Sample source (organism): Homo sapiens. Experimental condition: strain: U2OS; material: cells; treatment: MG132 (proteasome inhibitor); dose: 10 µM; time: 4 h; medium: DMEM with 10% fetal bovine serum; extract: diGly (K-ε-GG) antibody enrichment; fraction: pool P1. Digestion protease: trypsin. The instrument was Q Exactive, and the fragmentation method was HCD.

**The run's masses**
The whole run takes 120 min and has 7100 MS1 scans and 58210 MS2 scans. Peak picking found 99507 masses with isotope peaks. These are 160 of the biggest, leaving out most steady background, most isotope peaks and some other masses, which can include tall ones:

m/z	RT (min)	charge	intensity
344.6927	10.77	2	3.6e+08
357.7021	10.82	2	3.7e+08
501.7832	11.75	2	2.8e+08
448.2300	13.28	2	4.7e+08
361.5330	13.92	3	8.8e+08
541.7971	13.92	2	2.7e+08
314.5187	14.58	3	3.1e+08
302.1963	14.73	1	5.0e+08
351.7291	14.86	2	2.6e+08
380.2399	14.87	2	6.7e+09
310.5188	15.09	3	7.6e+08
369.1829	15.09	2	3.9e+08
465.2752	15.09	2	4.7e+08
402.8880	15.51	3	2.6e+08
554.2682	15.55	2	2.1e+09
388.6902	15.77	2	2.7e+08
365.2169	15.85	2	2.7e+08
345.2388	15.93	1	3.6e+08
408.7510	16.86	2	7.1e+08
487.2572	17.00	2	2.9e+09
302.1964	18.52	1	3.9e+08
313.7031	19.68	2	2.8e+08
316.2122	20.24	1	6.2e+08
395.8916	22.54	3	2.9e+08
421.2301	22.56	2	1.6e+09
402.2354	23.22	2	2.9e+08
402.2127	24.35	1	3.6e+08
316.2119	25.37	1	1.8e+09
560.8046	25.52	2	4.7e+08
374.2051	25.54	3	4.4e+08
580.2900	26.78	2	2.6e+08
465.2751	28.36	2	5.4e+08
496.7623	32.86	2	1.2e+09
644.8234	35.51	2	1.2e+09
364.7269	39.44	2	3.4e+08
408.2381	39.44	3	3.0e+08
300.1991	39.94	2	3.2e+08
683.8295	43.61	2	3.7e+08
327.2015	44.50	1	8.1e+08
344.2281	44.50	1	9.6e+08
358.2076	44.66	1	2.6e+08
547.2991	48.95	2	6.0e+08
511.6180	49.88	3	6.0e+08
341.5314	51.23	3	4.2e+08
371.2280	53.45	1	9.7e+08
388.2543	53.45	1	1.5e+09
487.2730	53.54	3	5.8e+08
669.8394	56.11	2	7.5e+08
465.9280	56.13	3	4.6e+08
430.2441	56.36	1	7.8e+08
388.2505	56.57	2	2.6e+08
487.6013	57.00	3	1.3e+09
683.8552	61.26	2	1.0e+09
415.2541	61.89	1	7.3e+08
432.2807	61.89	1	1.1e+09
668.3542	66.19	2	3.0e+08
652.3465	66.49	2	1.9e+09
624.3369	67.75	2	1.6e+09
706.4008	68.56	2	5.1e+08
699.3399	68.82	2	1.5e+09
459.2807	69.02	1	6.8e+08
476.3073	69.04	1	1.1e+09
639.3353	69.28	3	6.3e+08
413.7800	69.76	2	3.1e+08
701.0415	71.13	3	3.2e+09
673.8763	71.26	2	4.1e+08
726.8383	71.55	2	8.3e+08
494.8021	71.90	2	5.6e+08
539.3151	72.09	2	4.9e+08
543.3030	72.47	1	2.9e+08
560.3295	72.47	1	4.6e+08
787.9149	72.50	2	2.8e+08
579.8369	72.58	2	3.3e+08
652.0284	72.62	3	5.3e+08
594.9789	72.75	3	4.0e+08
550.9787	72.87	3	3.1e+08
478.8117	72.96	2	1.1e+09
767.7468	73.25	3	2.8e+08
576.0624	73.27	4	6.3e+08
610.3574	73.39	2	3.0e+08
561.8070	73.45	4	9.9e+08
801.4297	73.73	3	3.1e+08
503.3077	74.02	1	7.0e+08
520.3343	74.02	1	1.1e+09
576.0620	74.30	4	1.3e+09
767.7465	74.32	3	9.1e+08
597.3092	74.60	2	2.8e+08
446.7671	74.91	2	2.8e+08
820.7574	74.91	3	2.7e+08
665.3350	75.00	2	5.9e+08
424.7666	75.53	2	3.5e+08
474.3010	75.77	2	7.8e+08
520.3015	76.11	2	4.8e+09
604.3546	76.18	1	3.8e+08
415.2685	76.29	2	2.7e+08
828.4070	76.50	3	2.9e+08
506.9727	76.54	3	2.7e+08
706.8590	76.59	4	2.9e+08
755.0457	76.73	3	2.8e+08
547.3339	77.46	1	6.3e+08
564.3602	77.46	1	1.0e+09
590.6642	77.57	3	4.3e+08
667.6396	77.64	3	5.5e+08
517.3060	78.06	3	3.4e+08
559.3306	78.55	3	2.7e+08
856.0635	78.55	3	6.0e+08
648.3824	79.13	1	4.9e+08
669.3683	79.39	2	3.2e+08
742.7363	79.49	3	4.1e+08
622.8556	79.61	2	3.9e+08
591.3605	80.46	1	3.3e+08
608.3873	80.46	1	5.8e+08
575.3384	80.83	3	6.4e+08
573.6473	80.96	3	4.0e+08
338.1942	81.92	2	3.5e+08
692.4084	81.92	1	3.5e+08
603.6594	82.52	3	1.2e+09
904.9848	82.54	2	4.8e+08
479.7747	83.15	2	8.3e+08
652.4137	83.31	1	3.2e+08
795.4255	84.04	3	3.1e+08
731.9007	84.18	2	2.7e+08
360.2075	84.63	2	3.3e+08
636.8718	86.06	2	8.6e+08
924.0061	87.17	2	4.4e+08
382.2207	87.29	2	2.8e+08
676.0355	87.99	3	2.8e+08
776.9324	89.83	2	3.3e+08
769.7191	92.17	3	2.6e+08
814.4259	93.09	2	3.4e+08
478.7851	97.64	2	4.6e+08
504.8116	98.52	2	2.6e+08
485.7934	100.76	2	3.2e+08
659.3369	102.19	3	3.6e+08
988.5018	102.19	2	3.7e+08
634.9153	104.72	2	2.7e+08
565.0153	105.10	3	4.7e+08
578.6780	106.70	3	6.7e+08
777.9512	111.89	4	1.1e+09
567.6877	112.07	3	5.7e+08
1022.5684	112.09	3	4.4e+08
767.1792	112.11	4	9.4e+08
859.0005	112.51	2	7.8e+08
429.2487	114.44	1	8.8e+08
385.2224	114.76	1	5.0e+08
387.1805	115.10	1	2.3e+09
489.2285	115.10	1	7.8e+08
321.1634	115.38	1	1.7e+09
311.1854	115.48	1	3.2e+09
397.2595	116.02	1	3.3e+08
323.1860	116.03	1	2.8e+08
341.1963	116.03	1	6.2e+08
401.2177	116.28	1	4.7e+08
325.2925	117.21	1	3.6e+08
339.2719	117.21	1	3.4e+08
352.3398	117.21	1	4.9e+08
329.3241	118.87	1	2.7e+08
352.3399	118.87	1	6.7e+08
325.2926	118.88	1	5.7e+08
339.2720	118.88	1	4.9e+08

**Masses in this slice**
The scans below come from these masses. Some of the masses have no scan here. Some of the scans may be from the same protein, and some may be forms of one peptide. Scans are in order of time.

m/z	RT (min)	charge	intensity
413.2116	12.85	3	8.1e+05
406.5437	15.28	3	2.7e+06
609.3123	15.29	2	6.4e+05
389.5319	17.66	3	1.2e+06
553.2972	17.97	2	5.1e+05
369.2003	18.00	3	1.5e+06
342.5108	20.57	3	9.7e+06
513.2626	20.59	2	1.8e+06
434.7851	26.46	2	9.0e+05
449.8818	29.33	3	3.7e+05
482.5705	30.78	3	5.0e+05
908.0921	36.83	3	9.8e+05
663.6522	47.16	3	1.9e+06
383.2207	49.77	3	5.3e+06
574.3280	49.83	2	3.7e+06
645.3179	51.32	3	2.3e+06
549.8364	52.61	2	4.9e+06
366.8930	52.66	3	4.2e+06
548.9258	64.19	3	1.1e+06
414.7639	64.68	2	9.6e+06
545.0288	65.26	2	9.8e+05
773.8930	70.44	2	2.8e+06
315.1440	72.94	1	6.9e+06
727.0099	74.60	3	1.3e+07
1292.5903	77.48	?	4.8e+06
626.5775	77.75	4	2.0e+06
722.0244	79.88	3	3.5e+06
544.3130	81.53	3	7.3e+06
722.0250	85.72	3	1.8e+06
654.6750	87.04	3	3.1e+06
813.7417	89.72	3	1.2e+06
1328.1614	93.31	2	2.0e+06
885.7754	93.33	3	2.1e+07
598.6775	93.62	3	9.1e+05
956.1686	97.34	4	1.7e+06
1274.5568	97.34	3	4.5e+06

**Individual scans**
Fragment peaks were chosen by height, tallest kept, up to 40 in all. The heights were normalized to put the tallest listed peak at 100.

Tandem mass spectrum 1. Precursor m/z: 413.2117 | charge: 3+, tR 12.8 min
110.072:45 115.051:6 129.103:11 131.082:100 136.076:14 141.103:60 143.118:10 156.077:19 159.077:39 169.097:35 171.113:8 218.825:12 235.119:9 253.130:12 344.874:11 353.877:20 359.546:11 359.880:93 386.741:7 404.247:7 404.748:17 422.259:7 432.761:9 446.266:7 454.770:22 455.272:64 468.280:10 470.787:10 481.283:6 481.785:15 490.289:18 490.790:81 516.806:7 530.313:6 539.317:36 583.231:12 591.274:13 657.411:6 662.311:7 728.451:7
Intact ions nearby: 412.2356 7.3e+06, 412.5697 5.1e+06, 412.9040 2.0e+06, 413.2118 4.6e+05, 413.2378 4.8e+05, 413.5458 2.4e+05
Shortlist: {"VAK(+114.04)YAGGTNDK": "fairly confident, 85%"}
From: Heme-binding protein 1 (HEBP1, Q9NRV9)
Fragment matches:
- 136.076: imm Y
- 591.274: y6
- 129.103: y1-18
- 143.118: a2
- 171.113: b2
- 662.311: y7

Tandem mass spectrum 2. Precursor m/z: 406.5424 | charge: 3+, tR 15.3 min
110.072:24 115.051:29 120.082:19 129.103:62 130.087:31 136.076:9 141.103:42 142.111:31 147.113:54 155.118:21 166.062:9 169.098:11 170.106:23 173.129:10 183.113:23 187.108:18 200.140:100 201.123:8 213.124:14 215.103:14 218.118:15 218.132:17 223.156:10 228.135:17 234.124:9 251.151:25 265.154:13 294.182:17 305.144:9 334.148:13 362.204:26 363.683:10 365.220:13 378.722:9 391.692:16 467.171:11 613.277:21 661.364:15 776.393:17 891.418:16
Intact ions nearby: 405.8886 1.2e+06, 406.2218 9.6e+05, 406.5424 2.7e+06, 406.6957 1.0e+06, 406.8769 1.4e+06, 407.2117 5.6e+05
Shortlist: {"NIVDDGK(+114.04)SQK": "confident, 99%"}
From: tRNA (adenine(58)-N(1))-methyltransferase non-catalytic subunit TRM6 (TRMT6, Q9UJA5)
Fragment matches:
- 200.140: a2
- 129.103: y1-18
- 147.113: y1
- 130.087: y1-17
- 362.204: y3
- 776.393: y6
- 228.135: b2
- 891.418: y7
- 661.364: y5

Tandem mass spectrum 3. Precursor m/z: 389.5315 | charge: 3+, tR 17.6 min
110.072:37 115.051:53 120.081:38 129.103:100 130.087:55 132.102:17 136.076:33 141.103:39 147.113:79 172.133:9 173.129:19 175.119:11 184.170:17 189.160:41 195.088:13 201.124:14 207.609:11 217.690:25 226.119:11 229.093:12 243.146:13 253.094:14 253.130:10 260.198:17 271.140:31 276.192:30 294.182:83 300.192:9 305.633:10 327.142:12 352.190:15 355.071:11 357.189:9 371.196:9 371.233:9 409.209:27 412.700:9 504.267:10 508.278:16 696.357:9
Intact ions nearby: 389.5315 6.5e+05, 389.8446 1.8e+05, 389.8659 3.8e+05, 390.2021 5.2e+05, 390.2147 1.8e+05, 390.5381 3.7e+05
Shortlist: {"GGNK(+114.04)STVDFK": "confident, 99%"}
From: Terminal uridylyltransferase 4 (TUT4, Q5TAX3)
Fragment matches:
- 129.103: y1-18
- 294.182: y2
- 147.113: y1
- 130.087: y1-17
- 115.051: b2
- 120.081: imm F
- 409.209: y3
- 508.278: y4
- 229.093: b3
- 696.357: y6

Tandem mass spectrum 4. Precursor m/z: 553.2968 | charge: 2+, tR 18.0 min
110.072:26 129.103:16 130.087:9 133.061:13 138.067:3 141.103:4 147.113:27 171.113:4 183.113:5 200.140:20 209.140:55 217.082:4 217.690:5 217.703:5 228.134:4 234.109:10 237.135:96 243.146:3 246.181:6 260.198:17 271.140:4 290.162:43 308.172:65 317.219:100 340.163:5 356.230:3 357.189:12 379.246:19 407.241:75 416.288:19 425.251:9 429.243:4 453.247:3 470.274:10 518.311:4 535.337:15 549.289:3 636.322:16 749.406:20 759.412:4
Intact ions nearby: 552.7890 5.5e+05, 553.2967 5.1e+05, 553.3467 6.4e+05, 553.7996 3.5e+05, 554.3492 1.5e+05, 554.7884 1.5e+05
Shortlist: {"NK(+114.04)LSSSDLK": "confident, 99%"}
From: TBC1 domain family member 31 (TBC1D31, Q96DN5)
Fragment matches:
- 147.113: y1
- 749.406: y7
- 260.198: y2
- 129.103: y1-18
- 636.322: y6
- 357.189: b2
- 470.274: b3
- 130.087: y1-17
- 340.163: b2-17
- 453.247: b3-17
- 549.289: y5

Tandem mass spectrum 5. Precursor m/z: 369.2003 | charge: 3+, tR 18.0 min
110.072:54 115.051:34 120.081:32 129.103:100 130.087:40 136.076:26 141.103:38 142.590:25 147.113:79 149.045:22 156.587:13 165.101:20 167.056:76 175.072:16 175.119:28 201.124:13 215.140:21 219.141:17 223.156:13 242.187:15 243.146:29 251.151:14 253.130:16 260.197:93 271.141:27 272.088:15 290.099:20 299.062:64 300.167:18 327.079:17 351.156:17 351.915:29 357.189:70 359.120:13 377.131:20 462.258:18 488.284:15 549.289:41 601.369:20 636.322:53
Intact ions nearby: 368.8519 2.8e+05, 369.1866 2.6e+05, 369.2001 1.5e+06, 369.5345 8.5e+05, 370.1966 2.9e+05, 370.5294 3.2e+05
The same neutral mass as scan 4, at another charge and at about the same time. The peaks in common include that scan's b2, y1, y2, y5 and y6.
Shortlist: {"NK(+114.04)LSSSDLK": "confident, 99%"}
From: TBC1 domain family member 31 (TBC1D31, Q96DN5)
Fragment matches:
- 129.103: y1-18
- 260.197: y2
- 147.113: y1
- 357.189: b2
- 636.322: y6
- 549.289: y5
- 130.087: y1-17
- 377.131: internal SSSD
- 290.099: internal SSD
- 462.258: y4
- 242.187: y2-18
- 272.088: internal SSD-18

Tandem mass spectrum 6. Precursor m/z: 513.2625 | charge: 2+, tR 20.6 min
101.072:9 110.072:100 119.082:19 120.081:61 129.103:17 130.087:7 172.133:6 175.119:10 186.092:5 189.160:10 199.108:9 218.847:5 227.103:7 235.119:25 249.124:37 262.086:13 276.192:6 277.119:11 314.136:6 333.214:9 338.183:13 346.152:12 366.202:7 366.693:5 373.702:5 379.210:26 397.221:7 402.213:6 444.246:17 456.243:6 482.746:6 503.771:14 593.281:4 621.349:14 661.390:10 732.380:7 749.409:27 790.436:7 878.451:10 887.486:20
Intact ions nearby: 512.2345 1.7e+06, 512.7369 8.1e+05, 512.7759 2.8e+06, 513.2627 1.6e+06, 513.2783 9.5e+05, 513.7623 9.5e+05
Shortlist: {"FEQK(+114.04)GFR": "confident, 99%"}
From: Nucleoside diphosphate kinase A (NME1, P15531) (or a close relative)
Fragment matches:
- 120.081: imm F
- 249.124: a2
- 749.409: y5
- 379.210: y3
- 621.349: y4
- 277.119: b2
- 878.451: y6
- 175.119: y1
- 101.072: imm Q
- 732.380: y5-17
- 366.693: y5-17^2

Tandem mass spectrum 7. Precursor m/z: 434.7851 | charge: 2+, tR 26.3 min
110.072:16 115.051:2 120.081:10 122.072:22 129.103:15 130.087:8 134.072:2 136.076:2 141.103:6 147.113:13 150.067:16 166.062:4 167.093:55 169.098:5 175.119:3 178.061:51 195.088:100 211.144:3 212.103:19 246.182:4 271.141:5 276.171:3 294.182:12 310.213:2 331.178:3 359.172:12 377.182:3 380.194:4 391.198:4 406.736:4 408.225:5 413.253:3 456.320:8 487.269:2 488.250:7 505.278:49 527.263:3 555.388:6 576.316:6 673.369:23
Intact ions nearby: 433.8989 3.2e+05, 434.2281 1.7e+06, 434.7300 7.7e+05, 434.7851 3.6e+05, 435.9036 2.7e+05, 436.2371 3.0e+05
Shortlist: {"AK(+114.04)VPIVK": "fairly confident, 90%"}
From: Terminal uridylyltransferase 4 (TUT4, Q5TAX3) (or a close relative)
Fragment matches:
- 129.103: y1-18
- 147.113: y1
- 130.087: y1-17
- 456.320: y4
- 555.388: y5
- 246.182: y2
- 413.253: b3

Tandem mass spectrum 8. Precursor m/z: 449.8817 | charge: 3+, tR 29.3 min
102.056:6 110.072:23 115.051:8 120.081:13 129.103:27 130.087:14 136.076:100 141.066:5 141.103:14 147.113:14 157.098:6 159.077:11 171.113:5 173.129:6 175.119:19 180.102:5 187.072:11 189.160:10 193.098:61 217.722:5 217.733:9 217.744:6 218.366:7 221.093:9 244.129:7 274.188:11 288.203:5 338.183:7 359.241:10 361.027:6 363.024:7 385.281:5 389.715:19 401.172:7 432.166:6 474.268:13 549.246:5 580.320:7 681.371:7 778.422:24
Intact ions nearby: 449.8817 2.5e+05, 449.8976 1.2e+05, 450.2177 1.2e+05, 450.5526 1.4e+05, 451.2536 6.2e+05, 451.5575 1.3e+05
Shortlist: {"GYGEYPTK(+114.04)YR": "confident, 99%"}
From: TBC1 domain family member 31 (TBC1D31, Q96DN5)
Fragment matches:
- 136.076: imm Y
- 193.098: a2
- 778.422: y5
- 389.715: y5^2
- 175.119: y1
- 187.072: internal GE
- 159.077: internal GE-28
- 221.093: b2
- 580.320: y3
- 338.183: y2
- 681.371: y4
- 102.056: imm E

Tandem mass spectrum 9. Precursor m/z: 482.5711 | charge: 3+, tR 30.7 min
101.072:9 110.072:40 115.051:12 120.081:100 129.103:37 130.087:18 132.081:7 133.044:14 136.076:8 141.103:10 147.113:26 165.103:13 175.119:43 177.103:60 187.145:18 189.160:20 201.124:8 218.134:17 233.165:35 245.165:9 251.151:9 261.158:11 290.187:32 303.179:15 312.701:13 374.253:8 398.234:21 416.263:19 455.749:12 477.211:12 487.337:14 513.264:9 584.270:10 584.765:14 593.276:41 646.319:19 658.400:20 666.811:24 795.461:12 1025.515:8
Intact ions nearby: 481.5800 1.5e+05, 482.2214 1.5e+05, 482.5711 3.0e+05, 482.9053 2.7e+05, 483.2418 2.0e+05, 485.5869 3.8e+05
Shortlist: {"LFC(+57.02)DDHK(+114.04)LQR": "confident, 99%"}
From: Ribosomal biogenesis protein LAS1L (LAS1L, Q9Y4W2)
Fragment matches:
- 120.081: imm F
- 175.119: y1
- 593.276: y8^2
- 110.072: imm H
- 233.165: a2
- 666.811: y9^2
- 398.234: y5^2
- 658.400: y4
- 416.263: y3
- 303.179: y2
- 133.044: imm C(cam)
- 584.765: y8-17^2
- 455.749: y6^2
- 795.461: y5
- 261.158: b2
- 584.270: y8-18^2
- 513.264: y7^2
- 101.072: imm Q
- 1025.515: y7

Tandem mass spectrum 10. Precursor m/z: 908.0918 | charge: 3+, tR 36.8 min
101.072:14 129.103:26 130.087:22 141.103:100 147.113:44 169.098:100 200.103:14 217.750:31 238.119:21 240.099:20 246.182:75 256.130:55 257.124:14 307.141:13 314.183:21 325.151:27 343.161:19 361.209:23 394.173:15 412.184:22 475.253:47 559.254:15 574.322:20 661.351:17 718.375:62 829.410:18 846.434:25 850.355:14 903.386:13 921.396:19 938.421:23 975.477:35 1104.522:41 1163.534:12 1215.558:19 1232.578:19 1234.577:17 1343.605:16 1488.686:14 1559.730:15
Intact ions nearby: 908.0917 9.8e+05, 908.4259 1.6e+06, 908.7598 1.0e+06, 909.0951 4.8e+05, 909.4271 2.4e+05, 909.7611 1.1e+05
Shortlist: {"PASSSFGSEAK(+114.04)AQQQEEQGSVNDVK": "confident, 99%"}
From: Ribosomal biogenesis protein LAS1L (LAS1L, Q9Y4W2)
Fragment matches:
- 141.103: a2
- 169.098: b2
- 246.182: y2
- 718.375: y7
- 256.130: b3
- 475.253: y4
- 147.113: y1
- 1104.522: y10
- 975.477: y9
- 325.151: b4-18
- 129.103: y1-18
- 846.434: y8
- 361.209: y3
- 412.184: b5-18
- 130.087: y1-17
- 314.183: internal AK(+114.04)
- 238.119: b3-18
- 574.322: y5
- 343.161: b4
- 1232.578: y11
- 921.396: b10
- 1215.558: y11-17
- 829.410: y8-17
- 1234.577: b12
- 661.351: y6
- 1343.605: y12-17
- 1559.730: y14
- 559.254: b6-18
- 101.072: imm Q
- 200.103: internal AQ
- 257.124: internal QQ
- 850.355: b9
- 1488.686: y13
- 903.386: b10-18
- 1163.534: b11

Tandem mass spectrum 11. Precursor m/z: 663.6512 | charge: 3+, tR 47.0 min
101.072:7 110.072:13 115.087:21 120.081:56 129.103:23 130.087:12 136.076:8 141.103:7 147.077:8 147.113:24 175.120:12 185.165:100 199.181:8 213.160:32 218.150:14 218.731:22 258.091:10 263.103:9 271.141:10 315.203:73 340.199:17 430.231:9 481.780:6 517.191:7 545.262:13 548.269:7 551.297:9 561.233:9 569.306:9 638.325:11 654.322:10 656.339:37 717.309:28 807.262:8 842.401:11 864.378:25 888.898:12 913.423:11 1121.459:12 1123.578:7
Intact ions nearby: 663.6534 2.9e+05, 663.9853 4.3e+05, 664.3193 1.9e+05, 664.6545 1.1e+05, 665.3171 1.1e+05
Shortlist: {"LVPK(+114.04)TQSPC(+57.02)FGDDDPAK": "confident, 99%"}
From: Secernin-1 (SCRN1, Q12765)
Fragment matches:
- 185.165: a2
- 315.203: y3
- 120.081: imm F
- 656.339: internal PK(+114.04)TQS
- 213.160: b2
- 717.309: y7
- 864.378: y8
- 147.113: y1
- 129.103: y1-18
- 340.199: internal PK(+114.04)
- 218.150: y2
- 545.262: y5
- 1121.459: y10
- 888.898: y15^2
- 130.087: y1-17
- 258.091: internal PC(+57.02)
- 561.233: y10^2
- 569.306: internal PK(+114.04)TQ
- 430.231: y4
- 101.072: imm Q

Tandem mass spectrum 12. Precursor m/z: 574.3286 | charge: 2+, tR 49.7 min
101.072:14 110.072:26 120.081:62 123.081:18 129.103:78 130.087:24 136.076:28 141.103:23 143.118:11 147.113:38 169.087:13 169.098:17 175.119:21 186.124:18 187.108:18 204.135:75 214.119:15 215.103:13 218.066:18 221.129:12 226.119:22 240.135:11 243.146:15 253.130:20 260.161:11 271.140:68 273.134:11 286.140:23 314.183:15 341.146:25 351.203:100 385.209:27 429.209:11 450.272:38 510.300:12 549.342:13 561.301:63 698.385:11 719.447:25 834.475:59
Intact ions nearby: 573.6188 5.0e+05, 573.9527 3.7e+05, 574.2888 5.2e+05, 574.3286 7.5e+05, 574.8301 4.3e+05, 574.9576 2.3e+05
Shortlist: {"AK(+114.04)DGLVVFGK": "confident, 99%"}
From: Secernin-1 (SCRN1, Q12765)
Fragment matches:
- 351.203: y3
- 129.103: y1-18
- 204.135: y2
- 120.081: imm F
- 834.475: y8
- 450.272: y4
- 147.113: y1
- 385.209: internal DGLV
- 719.447: y7
- 130.087: y1-17
- 286.140: internal DGL
- 187.108: y2-17
- 186.124: y2-18
- 314.183: b2
- 549.342: y5
- 698.385: b6
- 429.209: b3

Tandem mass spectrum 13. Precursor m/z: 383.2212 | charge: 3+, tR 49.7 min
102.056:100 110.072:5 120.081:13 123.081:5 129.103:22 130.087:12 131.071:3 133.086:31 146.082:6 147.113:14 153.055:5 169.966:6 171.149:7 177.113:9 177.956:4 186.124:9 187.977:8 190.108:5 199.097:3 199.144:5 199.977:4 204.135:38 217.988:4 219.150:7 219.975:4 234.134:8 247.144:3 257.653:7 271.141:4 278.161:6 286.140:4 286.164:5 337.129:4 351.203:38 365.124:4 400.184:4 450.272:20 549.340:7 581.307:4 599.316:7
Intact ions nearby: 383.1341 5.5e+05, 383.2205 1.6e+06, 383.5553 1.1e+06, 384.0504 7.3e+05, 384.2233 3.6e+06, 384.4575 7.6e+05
The same neutral mass as scan 12, in a different charge state and at about the same time. Shared peaks include that scan's y1, y2, y3, y4 and y5.
Shortlist: {"AK(+114.04)DGLVVFGK": "confident, 99%"}
From: Secernin-1 (SCRN1, Q12765)
Fragment matches:
- 204.135: y2
- 351.203: y3
- 129.103: y1-18
- 450.272: y4
- 147.113: y1
- 120.081: imm F
- 130.087: y1-17
- 186.124: y2-18
- 599.316: b5
- 549.340: y5
- 286.140: internal DGL
- 581.307: b5-18

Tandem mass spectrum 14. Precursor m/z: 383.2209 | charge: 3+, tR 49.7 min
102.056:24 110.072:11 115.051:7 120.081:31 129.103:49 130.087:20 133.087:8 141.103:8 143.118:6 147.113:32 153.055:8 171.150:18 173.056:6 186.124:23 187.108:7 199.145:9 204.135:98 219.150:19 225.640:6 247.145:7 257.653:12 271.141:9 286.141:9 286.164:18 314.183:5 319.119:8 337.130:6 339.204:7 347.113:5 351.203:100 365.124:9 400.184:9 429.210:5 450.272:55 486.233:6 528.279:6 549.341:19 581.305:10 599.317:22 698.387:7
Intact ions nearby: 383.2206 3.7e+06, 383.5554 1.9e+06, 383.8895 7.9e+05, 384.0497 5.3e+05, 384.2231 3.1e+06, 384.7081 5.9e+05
Same precursor as scan 13 and at about the same time. The peaks in common include that scan's b5, y1, y2, y3, y4 and y5.
Shortlist: {"AK(+114.04)DGLVVFGK": "confident, 99%"}
From: Secernin-1 (SCRN1, Q12765)
Fragment matches:
- 351.203: y3
- 204.135: y2
- 450.272: y4
- 129.103: y1-18
- 147.113: y1
- 120.081: imm F
- 186.124: y2-18
- 599.317: b5
- 130.087: y1-17
- 549.341: y5
- 219.150: internal VF-28
- 171.150: internal VV-28
- 581.305: b5-18
- 286.141: internal DGL
- 199.145: internal VV
- 247.145: internal VF
- 698.387: b6
- 187.108: y2-17
- 486.233: b4
- 528.279: internal K(+114.04)DGL
- 173.056: internal DG
- 225.640: y4^2
- 429.210: b3
- 314.183: b2

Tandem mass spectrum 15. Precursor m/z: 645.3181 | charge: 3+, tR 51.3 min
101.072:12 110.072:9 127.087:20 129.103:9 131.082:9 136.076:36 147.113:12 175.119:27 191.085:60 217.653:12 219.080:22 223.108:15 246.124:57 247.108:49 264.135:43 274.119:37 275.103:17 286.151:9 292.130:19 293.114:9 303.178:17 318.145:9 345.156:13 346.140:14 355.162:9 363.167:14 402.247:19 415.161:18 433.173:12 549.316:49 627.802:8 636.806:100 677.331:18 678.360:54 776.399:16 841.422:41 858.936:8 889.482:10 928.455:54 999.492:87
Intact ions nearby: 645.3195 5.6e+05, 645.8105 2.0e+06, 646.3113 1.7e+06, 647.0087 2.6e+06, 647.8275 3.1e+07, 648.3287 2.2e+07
Shortlist: {"M(+15.99)APEQK(+114.04)TELVC(+57.02)ELQK": "fairly confident, 90%"}
From: Polyamine-transporting ATPase 13A2 (ATP13A2, Q9NQ11)
Fragment matches:
- 191.085: a2
- 219.080: b2
- 677.331: y5
- 776.399: y6
- 147.113: y1
- 101.072: imm Q
- 889.482: y7
- 129.103: y1-18

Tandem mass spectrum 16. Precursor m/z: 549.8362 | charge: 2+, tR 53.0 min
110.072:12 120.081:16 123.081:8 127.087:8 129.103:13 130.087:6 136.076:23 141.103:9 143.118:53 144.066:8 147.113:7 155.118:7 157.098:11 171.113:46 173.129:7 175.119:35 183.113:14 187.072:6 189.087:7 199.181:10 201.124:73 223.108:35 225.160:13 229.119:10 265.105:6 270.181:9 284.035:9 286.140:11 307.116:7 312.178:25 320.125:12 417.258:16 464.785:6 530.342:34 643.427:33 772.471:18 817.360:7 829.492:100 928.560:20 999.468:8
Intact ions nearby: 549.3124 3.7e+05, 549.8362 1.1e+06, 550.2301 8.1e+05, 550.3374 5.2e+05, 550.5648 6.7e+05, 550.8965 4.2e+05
Shortlist: {"GLVGEIIK(+114.04)R": "confident, 99%"}
From: Nucleoside diphosphate kinase A (NME1, P15531) (or a close relative)
Fragment matches:
- 829.492: y6
- 143.118: a2
- 171.113: b2
- 175.119: y1
- 530.342: y3
- 643.427: y4
- 928.560: y7
- 772.471: y5
- 417.258: y2
- 129.103: internal VG-28
- 157.098: internal VG
- 286.140: internal VGE
- 270.181: b3
- 187.072: internal GE
- 464.785: y7^2

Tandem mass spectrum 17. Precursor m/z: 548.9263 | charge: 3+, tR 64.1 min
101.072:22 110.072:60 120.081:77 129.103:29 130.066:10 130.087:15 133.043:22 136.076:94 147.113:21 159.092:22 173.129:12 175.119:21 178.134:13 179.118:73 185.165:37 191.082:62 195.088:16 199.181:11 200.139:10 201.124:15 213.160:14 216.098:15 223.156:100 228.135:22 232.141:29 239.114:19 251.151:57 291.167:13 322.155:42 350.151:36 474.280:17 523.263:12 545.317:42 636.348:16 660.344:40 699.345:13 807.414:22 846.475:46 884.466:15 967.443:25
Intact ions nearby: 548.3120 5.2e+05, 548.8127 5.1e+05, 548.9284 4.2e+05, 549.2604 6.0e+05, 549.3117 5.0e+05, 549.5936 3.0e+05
Shortlist: {"YWLSQC(+57.02)FDAK(+114.04)GR": "confident, 99%"}
From: Ubiquitin-associated and SH3 domain-containing protein B (UBASH3B, Q8TF42)
Fragment matches:
- 136.076: imm Y
- 120.081: imm F
- 322.155: a2
- 545.317: y4
- 660.344: y5
- 350.151: b2
- 232.141: y2
- 967.443: y7
- 807.414: y6
- 159.092: imm W
- 101.072: imm Q
- 133.043: imm C(cam)
- 175.119: y1
- 474.280: y3

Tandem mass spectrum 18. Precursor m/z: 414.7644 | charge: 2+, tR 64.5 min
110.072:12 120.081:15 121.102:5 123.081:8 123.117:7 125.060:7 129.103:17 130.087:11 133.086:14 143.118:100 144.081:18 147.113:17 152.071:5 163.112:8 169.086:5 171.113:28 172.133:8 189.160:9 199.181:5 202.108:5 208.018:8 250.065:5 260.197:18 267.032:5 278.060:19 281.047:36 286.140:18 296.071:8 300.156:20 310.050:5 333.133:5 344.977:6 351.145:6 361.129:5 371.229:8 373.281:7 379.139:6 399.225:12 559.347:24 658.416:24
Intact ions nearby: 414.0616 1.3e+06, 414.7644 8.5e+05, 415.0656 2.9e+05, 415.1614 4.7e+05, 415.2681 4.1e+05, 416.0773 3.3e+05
Against scan 16, this peptide measures about 270.14 Da lighter. The peaks in common include scan 16's b2. Moved by the same mass: that scan's y2 to 147.113 (y1 here), y3 to 260.197 (y2 here), y4 to 373.281 (y3 here), y6 to 559.347 (y5 here), y7 to 658.416 (y6 here).
Shortlist: {"GLVGEIIK": "fairly confident, 90%"}
From: Nucleoside diphosphate kinase A (NME1, P15531) (or a close relative)
Fragment matches:
- 143.118: a2
- 171.113: b2
- 559.347: y5
- 658.416: y6
- 300.156: internal GEI
- 260.197: y2
- 286.140: internal VGE
- 129.103: y1-18
- 147.113: y1
- 399.225: internal LVGE
- 130.087: y1-17
- 373.281: y3

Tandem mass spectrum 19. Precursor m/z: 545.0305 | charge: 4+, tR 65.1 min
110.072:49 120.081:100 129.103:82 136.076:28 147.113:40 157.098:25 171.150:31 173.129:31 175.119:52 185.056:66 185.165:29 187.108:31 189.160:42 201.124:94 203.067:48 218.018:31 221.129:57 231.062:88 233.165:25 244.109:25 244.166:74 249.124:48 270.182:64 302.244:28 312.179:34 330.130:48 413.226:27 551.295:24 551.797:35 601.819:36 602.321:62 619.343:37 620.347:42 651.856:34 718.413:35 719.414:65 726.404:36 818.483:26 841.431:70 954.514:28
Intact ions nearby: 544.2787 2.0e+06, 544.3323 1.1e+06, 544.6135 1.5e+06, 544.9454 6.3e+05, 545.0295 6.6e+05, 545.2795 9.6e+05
Shortlist: unassigned

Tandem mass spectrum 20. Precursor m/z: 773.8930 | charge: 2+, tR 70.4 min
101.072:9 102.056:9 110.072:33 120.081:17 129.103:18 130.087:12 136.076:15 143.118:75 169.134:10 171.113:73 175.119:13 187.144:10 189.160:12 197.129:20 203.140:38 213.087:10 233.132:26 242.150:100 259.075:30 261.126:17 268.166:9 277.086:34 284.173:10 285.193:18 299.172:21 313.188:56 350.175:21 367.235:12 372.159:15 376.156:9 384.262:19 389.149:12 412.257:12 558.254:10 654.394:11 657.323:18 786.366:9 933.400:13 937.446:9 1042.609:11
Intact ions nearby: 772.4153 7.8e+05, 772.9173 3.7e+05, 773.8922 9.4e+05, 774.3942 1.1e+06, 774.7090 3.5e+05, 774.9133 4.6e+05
Shortlist: {"GIAAVK(+114.04)EDAVEM(+15.99)LA": "confident, 99%"}
From: Mineralization regulator ANKH (ANKH, Q9HCJ1)
Fragment matches:
- 242.150: b3
- 143.118: a2
- 171.113: b2
- 313.188: b4
- 203.140: y2
- 277.086: internal EM(+15.99)
- 259.075: internal EM(+15.99)-18
- 233.132: internal M(+15.99)L-28
- 350.175: y3
- 384.262: a5
- 285.193: a4
- 261.126: internal M(+15.99)L
- 412.257: b5
- 654.394: b6
- 558.254: internal K(+114.04)EDA
- 376.156: internal VEM(+15.99)
- 102.056: imm E

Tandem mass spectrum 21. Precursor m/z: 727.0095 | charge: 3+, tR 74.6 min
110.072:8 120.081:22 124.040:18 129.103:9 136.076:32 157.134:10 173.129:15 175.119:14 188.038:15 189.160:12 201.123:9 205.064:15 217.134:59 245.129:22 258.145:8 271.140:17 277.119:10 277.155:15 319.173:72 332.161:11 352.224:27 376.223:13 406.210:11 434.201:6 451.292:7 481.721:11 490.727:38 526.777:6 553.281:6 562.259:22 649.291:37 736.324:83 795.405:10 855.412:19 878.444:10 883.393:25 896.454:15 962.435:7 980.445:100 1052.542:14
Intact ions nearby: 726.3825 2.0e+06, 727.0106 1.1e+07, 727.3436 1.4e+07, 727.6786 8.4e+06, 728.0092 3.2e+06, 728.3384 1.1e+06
Shortlist: {"YK(+114.04)FEITVGM(+15.99)PFSSGADGSR": "confident, 99%"}
From: Wolframin (WFS1, O76024)
Fragment matches:
- 980.445: y10
- 736.324: y8
- 319.173: y3
- 217.134: internal PF-28
- 490.727: y10^2
- 649.291: y7
- 136.076: imm Y
- 883.393: y9
- 120.081: imm F
- 562.259: y6
- 245.129: internal PF
- 205.064: internal GM(+15.99)
- 173.129: internal TV-28
- 896.454: b6
- 175.119: y1
- 1052.542: b8
- 481.721: y10-18^2
- 406.210: b2
- 332.161: internal PFS
- 795.405: b5
- 277.119: internal FE
- 878.444: b6-18
- 201.123: internal TV
- 258.145: internal TVG
- 962.435: y10-18
- 434.201: y4
- 526.777: b8^2
- 553.281: b3

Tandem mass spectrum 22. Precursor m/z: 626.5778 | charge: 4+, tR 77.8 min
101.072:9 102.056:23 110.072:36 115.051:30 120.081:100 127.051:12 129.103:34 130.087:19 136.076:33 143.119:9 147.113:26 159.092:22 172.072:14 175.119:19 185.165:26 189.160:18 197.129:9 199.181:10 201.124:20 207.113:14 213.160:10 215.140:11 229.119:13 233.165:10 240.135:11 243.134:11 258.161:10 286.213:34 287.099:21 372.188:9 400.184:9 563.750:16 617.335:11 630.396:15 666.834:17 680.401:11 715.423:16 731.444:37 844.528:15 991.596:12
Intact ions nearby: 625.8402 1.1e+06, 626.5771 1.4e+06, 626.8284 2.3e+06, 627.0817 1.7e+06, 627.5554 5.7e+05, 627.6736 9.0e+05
Shortlist: {"GGGDLVSIHSM(+15.99)AELEFITK(+114.04)QIK": "fairly confident, 90%"}
From: C-type mannose receptor 2 (MRC2, Q9UBG0)
Fragment matches:
- 120.081: imm F
- 731.444: y5
- 110.072: imm H
- 129.103: y1-18
- 115.051: b2
- 185.165: internal LV-28
- 147.113: y1
- 102.056: imm E
- 287.099: b4
- 201.124: internal SI
- 130.087: y1-17
- 844.528: y6
- 630.396: y4
- 172.072: b3
- 229.119: internal DL
- 991.596: y7
- 215.140: internal IT
- 243.134: internal EL
- 213.160: internal LV
- 101.072: imm Q
- 400.184: b5
- 197.129: internal IT-18
- 372.188: a5

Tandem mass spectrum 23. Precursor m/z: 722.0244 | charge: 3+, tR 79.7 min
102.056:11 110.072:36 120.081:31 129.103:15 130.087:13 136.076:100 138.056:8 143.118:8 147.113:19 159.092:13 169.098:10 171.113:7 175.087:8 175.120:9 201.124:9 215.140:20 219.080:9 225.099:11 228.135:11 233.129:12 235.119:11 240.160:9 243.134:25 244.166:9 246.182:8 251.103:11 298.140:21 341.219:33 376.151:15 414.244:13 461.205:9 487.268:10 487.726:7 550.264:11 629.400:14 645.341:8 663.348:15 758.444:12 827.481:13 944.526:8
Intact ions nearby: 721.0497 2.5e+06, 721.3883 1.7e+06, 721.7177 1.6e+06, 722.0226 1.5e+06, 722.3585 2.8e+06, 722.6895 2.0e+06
Shortlist: {"YM(+31.99)HSGPVVAM(+15.99)VWEGLNVVK": "doubtful, 35%"}
From: Nucleoside diphosphate kinase A (NME1, P15531) (or a close relative), if the peptide is right
Fragment matches:
- 136.076: imm Y
- 110.072: imm H
- 147.113: y1
- 129.103: y1-18
- 629.400: y6
- 130.087: y1-17
- 159.092: imm W
- 758.444: y7
- 102.056: imm E
- 246.182: y2
- 944.526: y8
- 487.726: b9^2

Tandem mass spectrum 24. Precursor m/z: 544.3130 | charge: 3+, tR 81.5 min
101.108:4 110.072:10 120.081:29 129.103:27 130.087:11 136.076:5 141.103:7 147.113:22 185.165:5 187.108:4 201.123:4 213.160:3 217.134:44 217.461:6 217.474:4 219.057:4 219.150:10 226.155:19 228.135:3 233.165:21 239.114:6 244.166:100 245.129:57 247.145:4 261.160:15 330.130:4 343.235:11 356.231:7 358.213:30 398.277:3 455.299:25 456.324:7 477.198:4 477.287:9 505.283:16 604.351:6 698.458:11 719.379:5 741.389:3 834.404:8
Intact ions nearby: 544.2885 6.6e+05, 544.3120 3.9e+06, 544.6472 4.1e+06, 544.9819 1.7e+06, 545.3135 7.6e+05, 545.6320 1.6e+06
Shortlist: {"PFIFVDDVK(+114.04)LVPK": "confident, 99%"}
From: Secernin-1 (SCRN1, Q12765)
Fragment matches:
- 244.166: y2
- 245.129: b2
- 217.134: a2
- 358.213: b3
- 120.081: imm F
- 129.103: y1-18
- 455.299: internal VK(+114.04)L
- 147.113: y1
- 233.165: internal FI-28
- 226.155: y2-18
- 505.283: b4
- 261.160: internal FI
- 343.235: y3
- 130.087: y1-17
- 698.458: y5
- 219.150: internal FV-28
- 477.287: a4
- 834.404: b7
- 356.231: internal K(+114.04)L
- 456.324: y4
- 604.351: b5
- 185.165: internal LV-28
- 719.379: b6
- 477.198: internal FVDD
- 247.145: internal FV
- 330.130: internal VDD
- 101.108: imm K
- 213.160: internal LV

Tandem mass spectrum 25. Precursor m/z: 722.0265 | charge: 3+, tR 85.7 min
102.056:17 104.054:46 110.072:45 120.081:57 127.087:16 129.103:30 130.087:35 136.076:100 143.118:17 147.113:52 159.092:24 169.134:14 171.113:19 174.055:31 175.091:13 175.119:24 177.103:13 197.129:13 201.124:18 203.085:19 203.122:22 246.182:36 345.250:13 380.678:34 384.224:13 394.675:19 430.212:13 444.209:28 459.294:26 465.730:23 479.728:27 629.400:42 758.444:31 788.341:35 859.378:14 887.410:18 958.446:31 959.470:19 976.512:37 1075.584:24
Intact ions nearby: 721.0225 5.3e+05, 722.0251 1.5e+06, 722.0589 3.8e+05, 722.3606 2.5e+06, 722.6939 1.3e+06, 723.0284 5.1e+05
Shortlist: {"YM(+15.99)HSGPVVAMVW(+31.99)EGLNVVK": "fairly confident, 85%"}
From: Nucleoside diphosphate kinase A (NME1, P15531) (or a close relative)
Fragment matches:
- 136.076: imm Y
- 147.113: y1
- 104.054: imm M
- 110.072: imm H
- 629.400: y6
- 976.512: y8
- 246.182: y2
- 788.341: b7
- 130.087: y1-17
- 958.446: b9
- 758.444: y7
- 129.103: y1-18
- 444.209: b8^2
- 479.728: b9^2
- 459.294: y4
- 159.092: imm W
- 1075.584: y9
- 394.675: b7^2
- 171.113: internal VA
- 203.085: internal AM
- 887.410: b8
- 102.056: imm E
- 143.118: internal VA-28
- 169.134: internal PV-28
- 345.250: y3
- 384.224: internal GLNV
- 197.129: internal PV
- 175.091: internal AM-28

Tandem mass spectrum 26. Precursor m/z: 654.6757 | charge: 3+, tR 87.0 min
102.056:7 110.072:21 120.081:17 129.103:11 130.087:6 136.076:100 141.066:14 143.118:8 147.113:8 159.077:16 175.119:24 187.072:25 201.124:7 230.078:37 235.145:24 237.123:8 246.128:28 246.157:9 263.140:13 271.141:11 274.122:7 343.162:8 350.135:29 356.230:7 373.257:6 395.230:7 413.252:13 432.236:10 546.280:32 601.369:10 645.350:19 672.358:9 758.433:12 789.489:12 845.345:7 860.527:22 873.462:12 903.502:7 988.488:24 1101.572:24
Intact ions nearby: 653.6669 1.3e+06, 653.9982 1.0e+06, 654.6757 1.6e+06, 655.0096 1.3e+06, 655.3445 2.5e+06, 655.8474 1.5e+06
Shortlist: {"GEYVVAK(+114.04)LDDLVNWAR": "confident, 99%"}
From: NADH dehydrogenase [ubiquinone] iron-sulfur protein 7, mitochondrial (NDUFS7, O75251)
Fragment matches:
- 136.076: imm Y
- 546.280: y4
- 350.135: b3
- 187.072: b2
- 988.488: y8
- 175.119: y1
- 1101.572: y9
- 235.145: internal YV-28
- 645.350: y5
- 159.077: a2
- 263.140: internal YV
- 413.252: internal VAK(+114.04)
- 758.433: y6
- 873.462: y7
- 432.236: y3
- 672.358: y10^2
- 246.157: y2
- 356.230: internal K(+114.04)L
- 102.056: imm E

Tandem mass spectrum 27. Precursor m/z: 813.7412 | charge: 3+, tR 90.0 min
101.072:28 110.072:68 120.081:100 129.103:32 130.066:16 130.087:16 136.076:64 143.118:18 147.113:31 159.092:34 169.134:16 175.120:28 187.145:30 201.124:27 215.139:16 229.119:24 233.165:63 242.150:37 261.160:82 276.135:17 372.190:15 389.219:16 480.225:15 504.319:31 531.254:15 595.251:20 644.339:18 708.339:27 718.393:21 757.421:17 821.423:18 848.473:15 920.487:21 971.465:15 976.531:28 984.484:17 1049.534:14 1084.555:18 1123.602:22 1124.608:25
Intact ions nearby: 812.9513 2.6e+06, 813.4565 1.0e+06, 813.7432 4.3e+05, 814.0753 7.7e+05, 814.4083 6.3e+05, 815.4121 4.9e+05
Shortlist: {"YPLHAIM(+15.99)EIK(+114.04)EYLIDM(+15.99)ASR": "fairly confident, 90%"}
From: Wolframin (WFS1, O76024)
Fragment matches:
- 110.072: imm H
- 136.076: imm Y
- 175.120: y1
- 708.339: y6
- 920.487: y8-64
- 595.251: y5
- 821.423: y7
- 1084.555: b9
- 644.339: y6-64
- 757.421: y7-64
- 984.484: y8
- 531.254: y5-64
- 480.225: y4
- 971.465: b8
- 1049.534: y9-64

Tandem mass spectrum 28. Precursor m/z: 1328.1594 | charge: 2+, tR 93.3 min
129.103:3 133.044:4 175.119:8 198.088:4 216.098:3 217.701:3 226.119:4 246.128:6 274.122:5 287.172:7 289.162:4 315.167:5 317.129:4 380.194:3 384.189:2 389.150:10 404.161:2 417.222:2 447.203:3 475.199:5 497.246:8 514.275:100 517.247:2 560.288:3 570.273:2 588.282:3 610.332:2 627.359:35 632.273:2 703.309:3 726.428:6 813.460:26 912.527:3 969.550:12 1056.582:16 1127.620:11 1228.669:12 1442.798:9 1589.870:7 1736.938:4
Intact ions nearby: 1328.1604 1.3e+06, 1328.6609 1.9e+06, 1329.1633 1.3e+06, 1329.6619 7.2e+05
Shortlist: {"ASGVC(+57.02)IDSEFFLTTASGVSVLPQNR": "confident, 99%"}
From: Secernin-1 (SCRN1, Q12765)
Fragment matches:
- 514.275: y4
- 627.359: y5
- 813.460: y7
- 1056.582: y10
- 1228.669: y12
- 969.550: y9
- 1127.620: y11
- 389.150: internal C(+57.02)ID
- 1442.798: y14
- 497.246: y4-17
- 175.119: y1
- 287.172: a4
- 1589.870: y15
- 726.428: y6
- 246.128: internal C(+57.02)I-28
- 315.167: b4
- 475.199: b5
- 274.122: internal C(+57.02)I
- 289.162: y2
- 133.044: imm C(cam)
- 198.088: b3-18
- 1736.938: y16
- 317.129: internal GVC(+57.02)
- 226.119: internal PQ
- 447.203: a5
- 560.288: a6
- 912.527: y8
- 703.309: b7
- 588.282: b6
- 216.098: b3
- 417.222: y3
- 610.332: y5-17
- 404.161: internal SGVC(+57.02)
- 570.273: b6-18

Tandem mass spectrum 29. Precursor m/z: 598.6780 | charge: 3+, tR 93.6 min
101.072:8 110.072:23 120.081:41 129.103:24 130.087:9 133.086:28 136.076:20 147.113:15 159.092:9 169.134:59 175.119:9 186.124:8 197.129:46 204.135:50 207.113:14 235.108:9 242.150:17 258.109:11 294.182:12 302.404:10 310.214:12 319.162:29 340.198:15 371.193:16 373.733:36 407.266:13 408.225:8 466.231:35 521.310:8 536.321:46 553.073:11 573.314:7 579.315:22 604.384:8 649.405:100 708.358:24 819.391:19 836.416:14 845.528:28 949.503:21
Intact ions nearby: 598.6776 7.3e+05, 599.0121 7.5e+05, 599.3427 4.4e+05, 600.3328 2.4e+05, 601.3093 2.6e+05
Shortlist: {"K(+114.04)PPVIPVLQEIFDGK": "confident, 99%"}
From: Terminal uridylyltransferase 4 (TUT4, Q5TAX3)
Fragment matches:
- 649.405: b5
- 169.134: internal PV-28
- 204.135: y2
- 197.129: internal PV
- 536.321: b4
- 120.081: imm F
- 373.733: b6^2
- 466.231: y4
- 319.162: y3
- 845.528: b7
- 129.103: y1-18
- 708.358: y6
- 579.315: y5
- 949.503: y8
- 819.391: y7-17
- 242.150: internal LQ
- 371.193: internal LQE
- 340.198: b2
- 147.113: y1
- 836.416: y7
- 407.266: internal PPVI
- 294.182: internal PPV
- 310.214: internal PVI
- 258.109: internal QE
- 130.087: y1-17
- 186.124: y2-18
- 101.072: imm Q
- 573.314: y10^2

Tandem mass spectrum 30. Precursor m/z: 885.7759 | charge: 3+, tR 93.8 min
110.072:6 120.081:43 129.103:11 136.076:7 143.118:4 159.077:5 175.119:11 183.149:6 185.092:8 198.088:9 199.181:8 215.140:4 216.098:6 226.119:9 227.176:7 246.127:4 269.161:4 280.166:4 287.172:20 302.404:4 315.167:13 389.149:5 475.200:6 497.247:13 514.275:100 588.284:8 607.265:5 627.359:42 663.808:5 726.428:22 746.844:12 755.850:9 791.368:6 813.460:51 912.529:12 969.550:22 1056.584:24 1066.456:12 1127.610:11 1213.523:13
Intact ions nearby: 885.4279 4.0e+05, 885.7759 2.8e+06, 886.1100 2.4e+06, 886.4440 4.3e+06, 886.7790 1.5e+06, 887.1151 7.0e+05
Same neutral mass as scan 28, in a different charge state and at about the same time. The peaks in common include scan 28's y4, y5, y6, y7, y8, y9, y10 and y11.
Shortlist: {"ASGVC(+57.02)IDSEFFLTTASGVSVLPQNR": "confident, 99%"}
From: Secernin-1 (SCRN1, Q12765)
Fragment matches:
- 514.275: y4
- 813.460: y7
- 120.081: imm F
- 627.359: y5
- 1056.584: y10
- 969.550: y9
- 726.428: y6
- 287.172: a4
- 315.167: b4
- 1213.523: b11
- 497.247: y4-17
- 1066.456: b10
- 912.529: y8
- 175.119: y1
- 1127.610: y11
- 226.119: internal PQ
- 198.088: b3-18
- 588.284: b6
- 216.098: b3
- 475.200: b5
- 159.077: b2
- 389.149: internal C(+57.02)ID
- 215.140: internal LT

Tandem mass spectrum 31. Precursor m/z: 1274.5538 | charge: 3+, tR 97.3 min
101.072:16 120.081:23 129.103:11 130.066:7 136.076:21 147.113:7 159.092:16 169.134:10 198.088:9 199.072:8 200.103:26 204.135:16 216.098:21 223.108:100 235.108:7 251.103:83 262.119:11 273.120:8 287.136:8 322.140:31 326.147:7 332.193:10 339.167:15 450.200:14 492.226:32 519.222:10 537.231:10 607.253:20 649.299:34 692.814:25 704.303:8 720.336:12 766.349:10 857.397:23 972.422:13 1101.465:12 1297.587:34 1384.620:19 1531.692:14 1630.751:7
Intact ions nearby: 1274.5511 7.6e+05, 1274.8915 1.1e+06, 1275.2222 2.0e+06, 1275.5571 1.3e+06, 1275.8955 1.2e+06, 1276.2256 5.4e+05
Shortlist: {"SYAQSQGWWTGEGEFNFSEVFSPVEDHLDC(+57.02)GAGK": "confident, 99%"}
From: Secernin-1 (SCRN1, Q12765)
Fragment matches:
- 223.108: a2
- 251.103: b2
- 649.299: y12^2
- 1297.587: y12
- 492.226: y5
- 322.140: b3
- 200.103: internal AQ
- 692.814: y13^2
- 120.081: imm F
- 857.397: y8
- 136.076: imm Y
- 216.098: internal QS
- 607.253: y6
- 1384.620: y13
- 101.072: imm Q
- 159.092: imm W
- 204.135: y2
- 1531.692: y14
- 450.200: b4
- 972.422: y9
- 1101.465: y10
- 720.336: y7
- 262.119: internal FN
- 129.103: y1-18
- 332.193: y4
- 519.222: b5-18
- 766.349: y14^2
- 537.231: b5
- 198.088: internal QS-18
- 287.136: internal AQS
- 704.303: b7-18
- 273.120: internal SQG
- 1630.751: y15
- 147.113: y1
- 235.108: internal YA

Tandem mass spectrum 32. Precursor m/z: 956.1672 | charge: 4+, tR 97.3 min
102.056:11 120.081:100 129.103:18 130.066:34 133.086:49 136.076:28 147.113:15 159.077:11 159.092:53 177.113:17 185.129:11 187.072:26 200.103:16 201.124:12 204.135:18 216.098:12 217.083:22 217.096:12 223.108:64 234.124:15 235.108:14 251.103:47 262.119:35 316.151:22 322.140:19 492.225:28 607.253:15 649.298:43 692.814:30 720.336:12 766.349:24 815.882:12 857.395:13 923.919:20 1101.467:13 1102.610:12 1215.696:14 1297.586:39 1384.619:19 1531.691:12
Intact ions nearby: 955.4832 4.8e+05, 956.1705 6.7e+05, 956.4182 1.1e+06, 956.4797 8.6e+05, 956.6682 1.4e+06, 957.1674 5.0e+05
Same neutral mass as scan 31, in a different charge state and at about the same time. Shared peaks include that scan's y8, y10, y12, y12^2, y13, y13^2, y14 and y14^2.
Shortlist: {"SYAQSQGWWTGEGEFNFSEVFSPVEDHLDC(+57.02)GAGK": "fairly confident, 90%"}
From: Secernin-1 (SCRN1, Q12765)
Fragment matches:
- 120.081: imm F
- 223.108: a2
- 159.092: imm W
- 251.103: b2
- 649.298: y12^2
- 1297.586: y12
- 262.119: internal FN
- 692.814: y13^2
- 492.225: y5
- 136.076: imm Y
- 187.072: internal GE
- 766.349: y14^2
- 316.151: internal SEV
- 217.083: internal SE
- 923.919: y17^2
- 322.140: b3
- 1384.619: y13
- 204.135: y2
- 129.103: y1-18
- 200.103: internal AQ
- 607.253: y6
- 234.124: internal FN-28
- 147.113: y1
- 235.108: internal YA
- 857.395: y8
- 1101.467: y10
- 216.098: internal QS
- 815.882: y15^2
- 1531.691: y14
- 720.336: y7
- 159.077: internal TG
- 102.056: imm E

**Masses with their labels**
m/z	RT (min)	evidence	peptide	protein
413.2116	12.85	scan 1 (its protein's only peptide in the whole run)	VAK(+114.04)YAGGTNDK	HEBP1 (rests on one peptide)
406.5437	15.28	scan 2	NIVDDGK(+114.04)SQK	TRMT6
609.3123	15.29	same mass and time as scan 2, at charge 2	NIVDDGK(+114.04)SQK	TRMT6
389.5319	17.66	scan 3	GGNK(+114.04)STVDFK	TUT4
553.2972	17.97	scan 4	NK(+114.04)LSSSDLK	TBC1D31
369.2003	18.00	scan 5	NK(+114.04)LSSSDLK	TBC1D31
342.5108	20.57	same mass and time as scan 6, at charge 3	FEQK(+114.04)GFR	NME1 (or a close relative)
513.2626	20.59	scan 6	FEQK(+114.04)GFR	NME1 (or a close relative)
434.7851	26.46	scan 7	AK(+114.04)VPIVK	TUT4 (or a close relative)
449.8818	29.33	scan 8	GYGEYPTK(+114.04)YR	TBC1D31
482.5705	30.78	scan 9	LFC(+57.02)DDHK(+114.04)LQR	LAS1L
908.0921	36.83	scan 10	PASSSFGSEAK(+114.04)AQQQEEQGSVNDVK	LAS1L
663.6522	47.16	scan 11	LVPK(+114.04)TQSPC(+57.02)FGDDDPAK	SCRN1
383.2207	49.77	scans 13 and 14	AK(+114.04)DGLVVFGK	SCRN1
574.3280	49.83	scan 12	AK(+114.04)DGLVVFGK	SCRN1
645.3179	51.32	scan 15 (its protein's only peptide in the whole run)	M(+15.99)APEQK(+114.04)TELVC(+57.02)ELQK	ATP13A2 (rests on one peptide)
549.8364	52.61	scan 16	GLVGEIIK(+114.04)R	NME1 (or a close relative)
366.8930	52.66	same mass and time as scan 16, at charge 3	GLVGEIIK(+114.04)R	NME1 (or a close relative)
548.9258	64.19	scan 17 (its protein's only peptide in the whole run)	YWLSQC(+57.02)FDAK(+114.04)GR	UBASH3B (rests on one peptide)
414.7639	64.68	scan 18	GLVGEIIK	NME1 (or a close relative)
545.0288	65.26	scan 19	unknown	-
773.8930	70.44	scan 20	GIAAVK(+114.04)EDAVEM(+15.99)LA	ANKH
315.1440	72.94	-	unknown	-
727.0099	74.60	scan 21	YK(+114.04)FEITVGM(+15.99)PFSSGADGSR	WFS1
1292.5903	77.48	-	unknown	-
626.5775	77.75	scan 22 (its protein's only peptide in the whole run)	GGGDLVSIHSM(+15.99)AELEFITK(+114.04)QIK	MRC2 (rests on one peptide)
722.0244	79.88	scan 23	YM(+31.99)HSGPVVAM(+15.99)VWEGLNVVK (only a guess)	NME1 (or a close relative), if the peptide is right
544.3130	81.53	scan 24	PFIFVDDVK(+114.04)LVPK	SCRN1
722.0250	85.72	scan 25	YM(+15.99)HSGPVVAMVW(+31.99)EGLNVVK	NME1 (or a close relative)
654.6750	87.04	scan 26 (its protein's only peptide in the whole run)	GEYVVAK(+114.04)LDDLVNWAR	NDUFS7 (rests on one peptide)
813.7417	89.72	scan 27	YPLHAIM(+15.99)EIK(+114.04)EYLIDM(+15.99)ASR	WFS1
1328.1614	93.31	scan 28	ASGVC(+57.02)IDSEFFLTTASGVSVLPQNR	SCRN1
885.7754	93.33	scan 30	ASGVC(+57.02)IDSEFFLTTASGVSVLPQNR	SCRN1
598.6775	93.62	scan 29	K(+114.04)PPVIPVLQEIFDGK	TUT4
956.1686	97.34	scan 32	SYAQSQGWWTGEGEFNFSEVFSPVEDHLDC(+57.02)GAGK	SCRN1
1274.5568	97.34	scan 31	SYAQSQGWWTGEGEFNFSEVFSPVEDHLDC(+57.02)GAGK	SCRN1

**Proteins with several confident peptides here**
- Scans 3, 7 and 29: 3 peptides of Terminal uridylyltransferase 4 (TUT4, Q5TAX3). These scans cover residues 714-723, 1053-1059 and 1136-1150 of its 1644 residues. 1 of the peptides could also come from a close relative.
- Scans 4, 5 and 8: 2 peptides of TBC1 domain family member 31 (TBC1D31, Q96DN5). These scans cover residues 359-367 and 421-430 of its 1066 residues.
- Scans 6, 16, 18 and 25: 4 peptides of Nucleoside diphosphate kinase A (NME1, P15531). These scans cover residues 19-34 and 67-85 of its 152 residues. Each could also come from a close relative. Scan 23 may belong here too.
- Scans 9 and 10: 2 peptides of Ribosomal biogenesis protein LAS1L (LAS1L, Q9Y4W2). These scans cover residues 58-67 and 541-565 of its 734 residues.
- Scans 11, 12, 13, 14, 24, 28, 30, 31 and 32: 5 peptides of Secernin-1 (SCRN1, Q12765). These scans cover residues 17-26, 206-239, 262-286 and 307-332 of its 414 residues.
- Scans 21 and 27: 2 peptides of Wolframin (WFS1, O76024). These scans cover residues 291-309 and 773-791 of its 890 residues.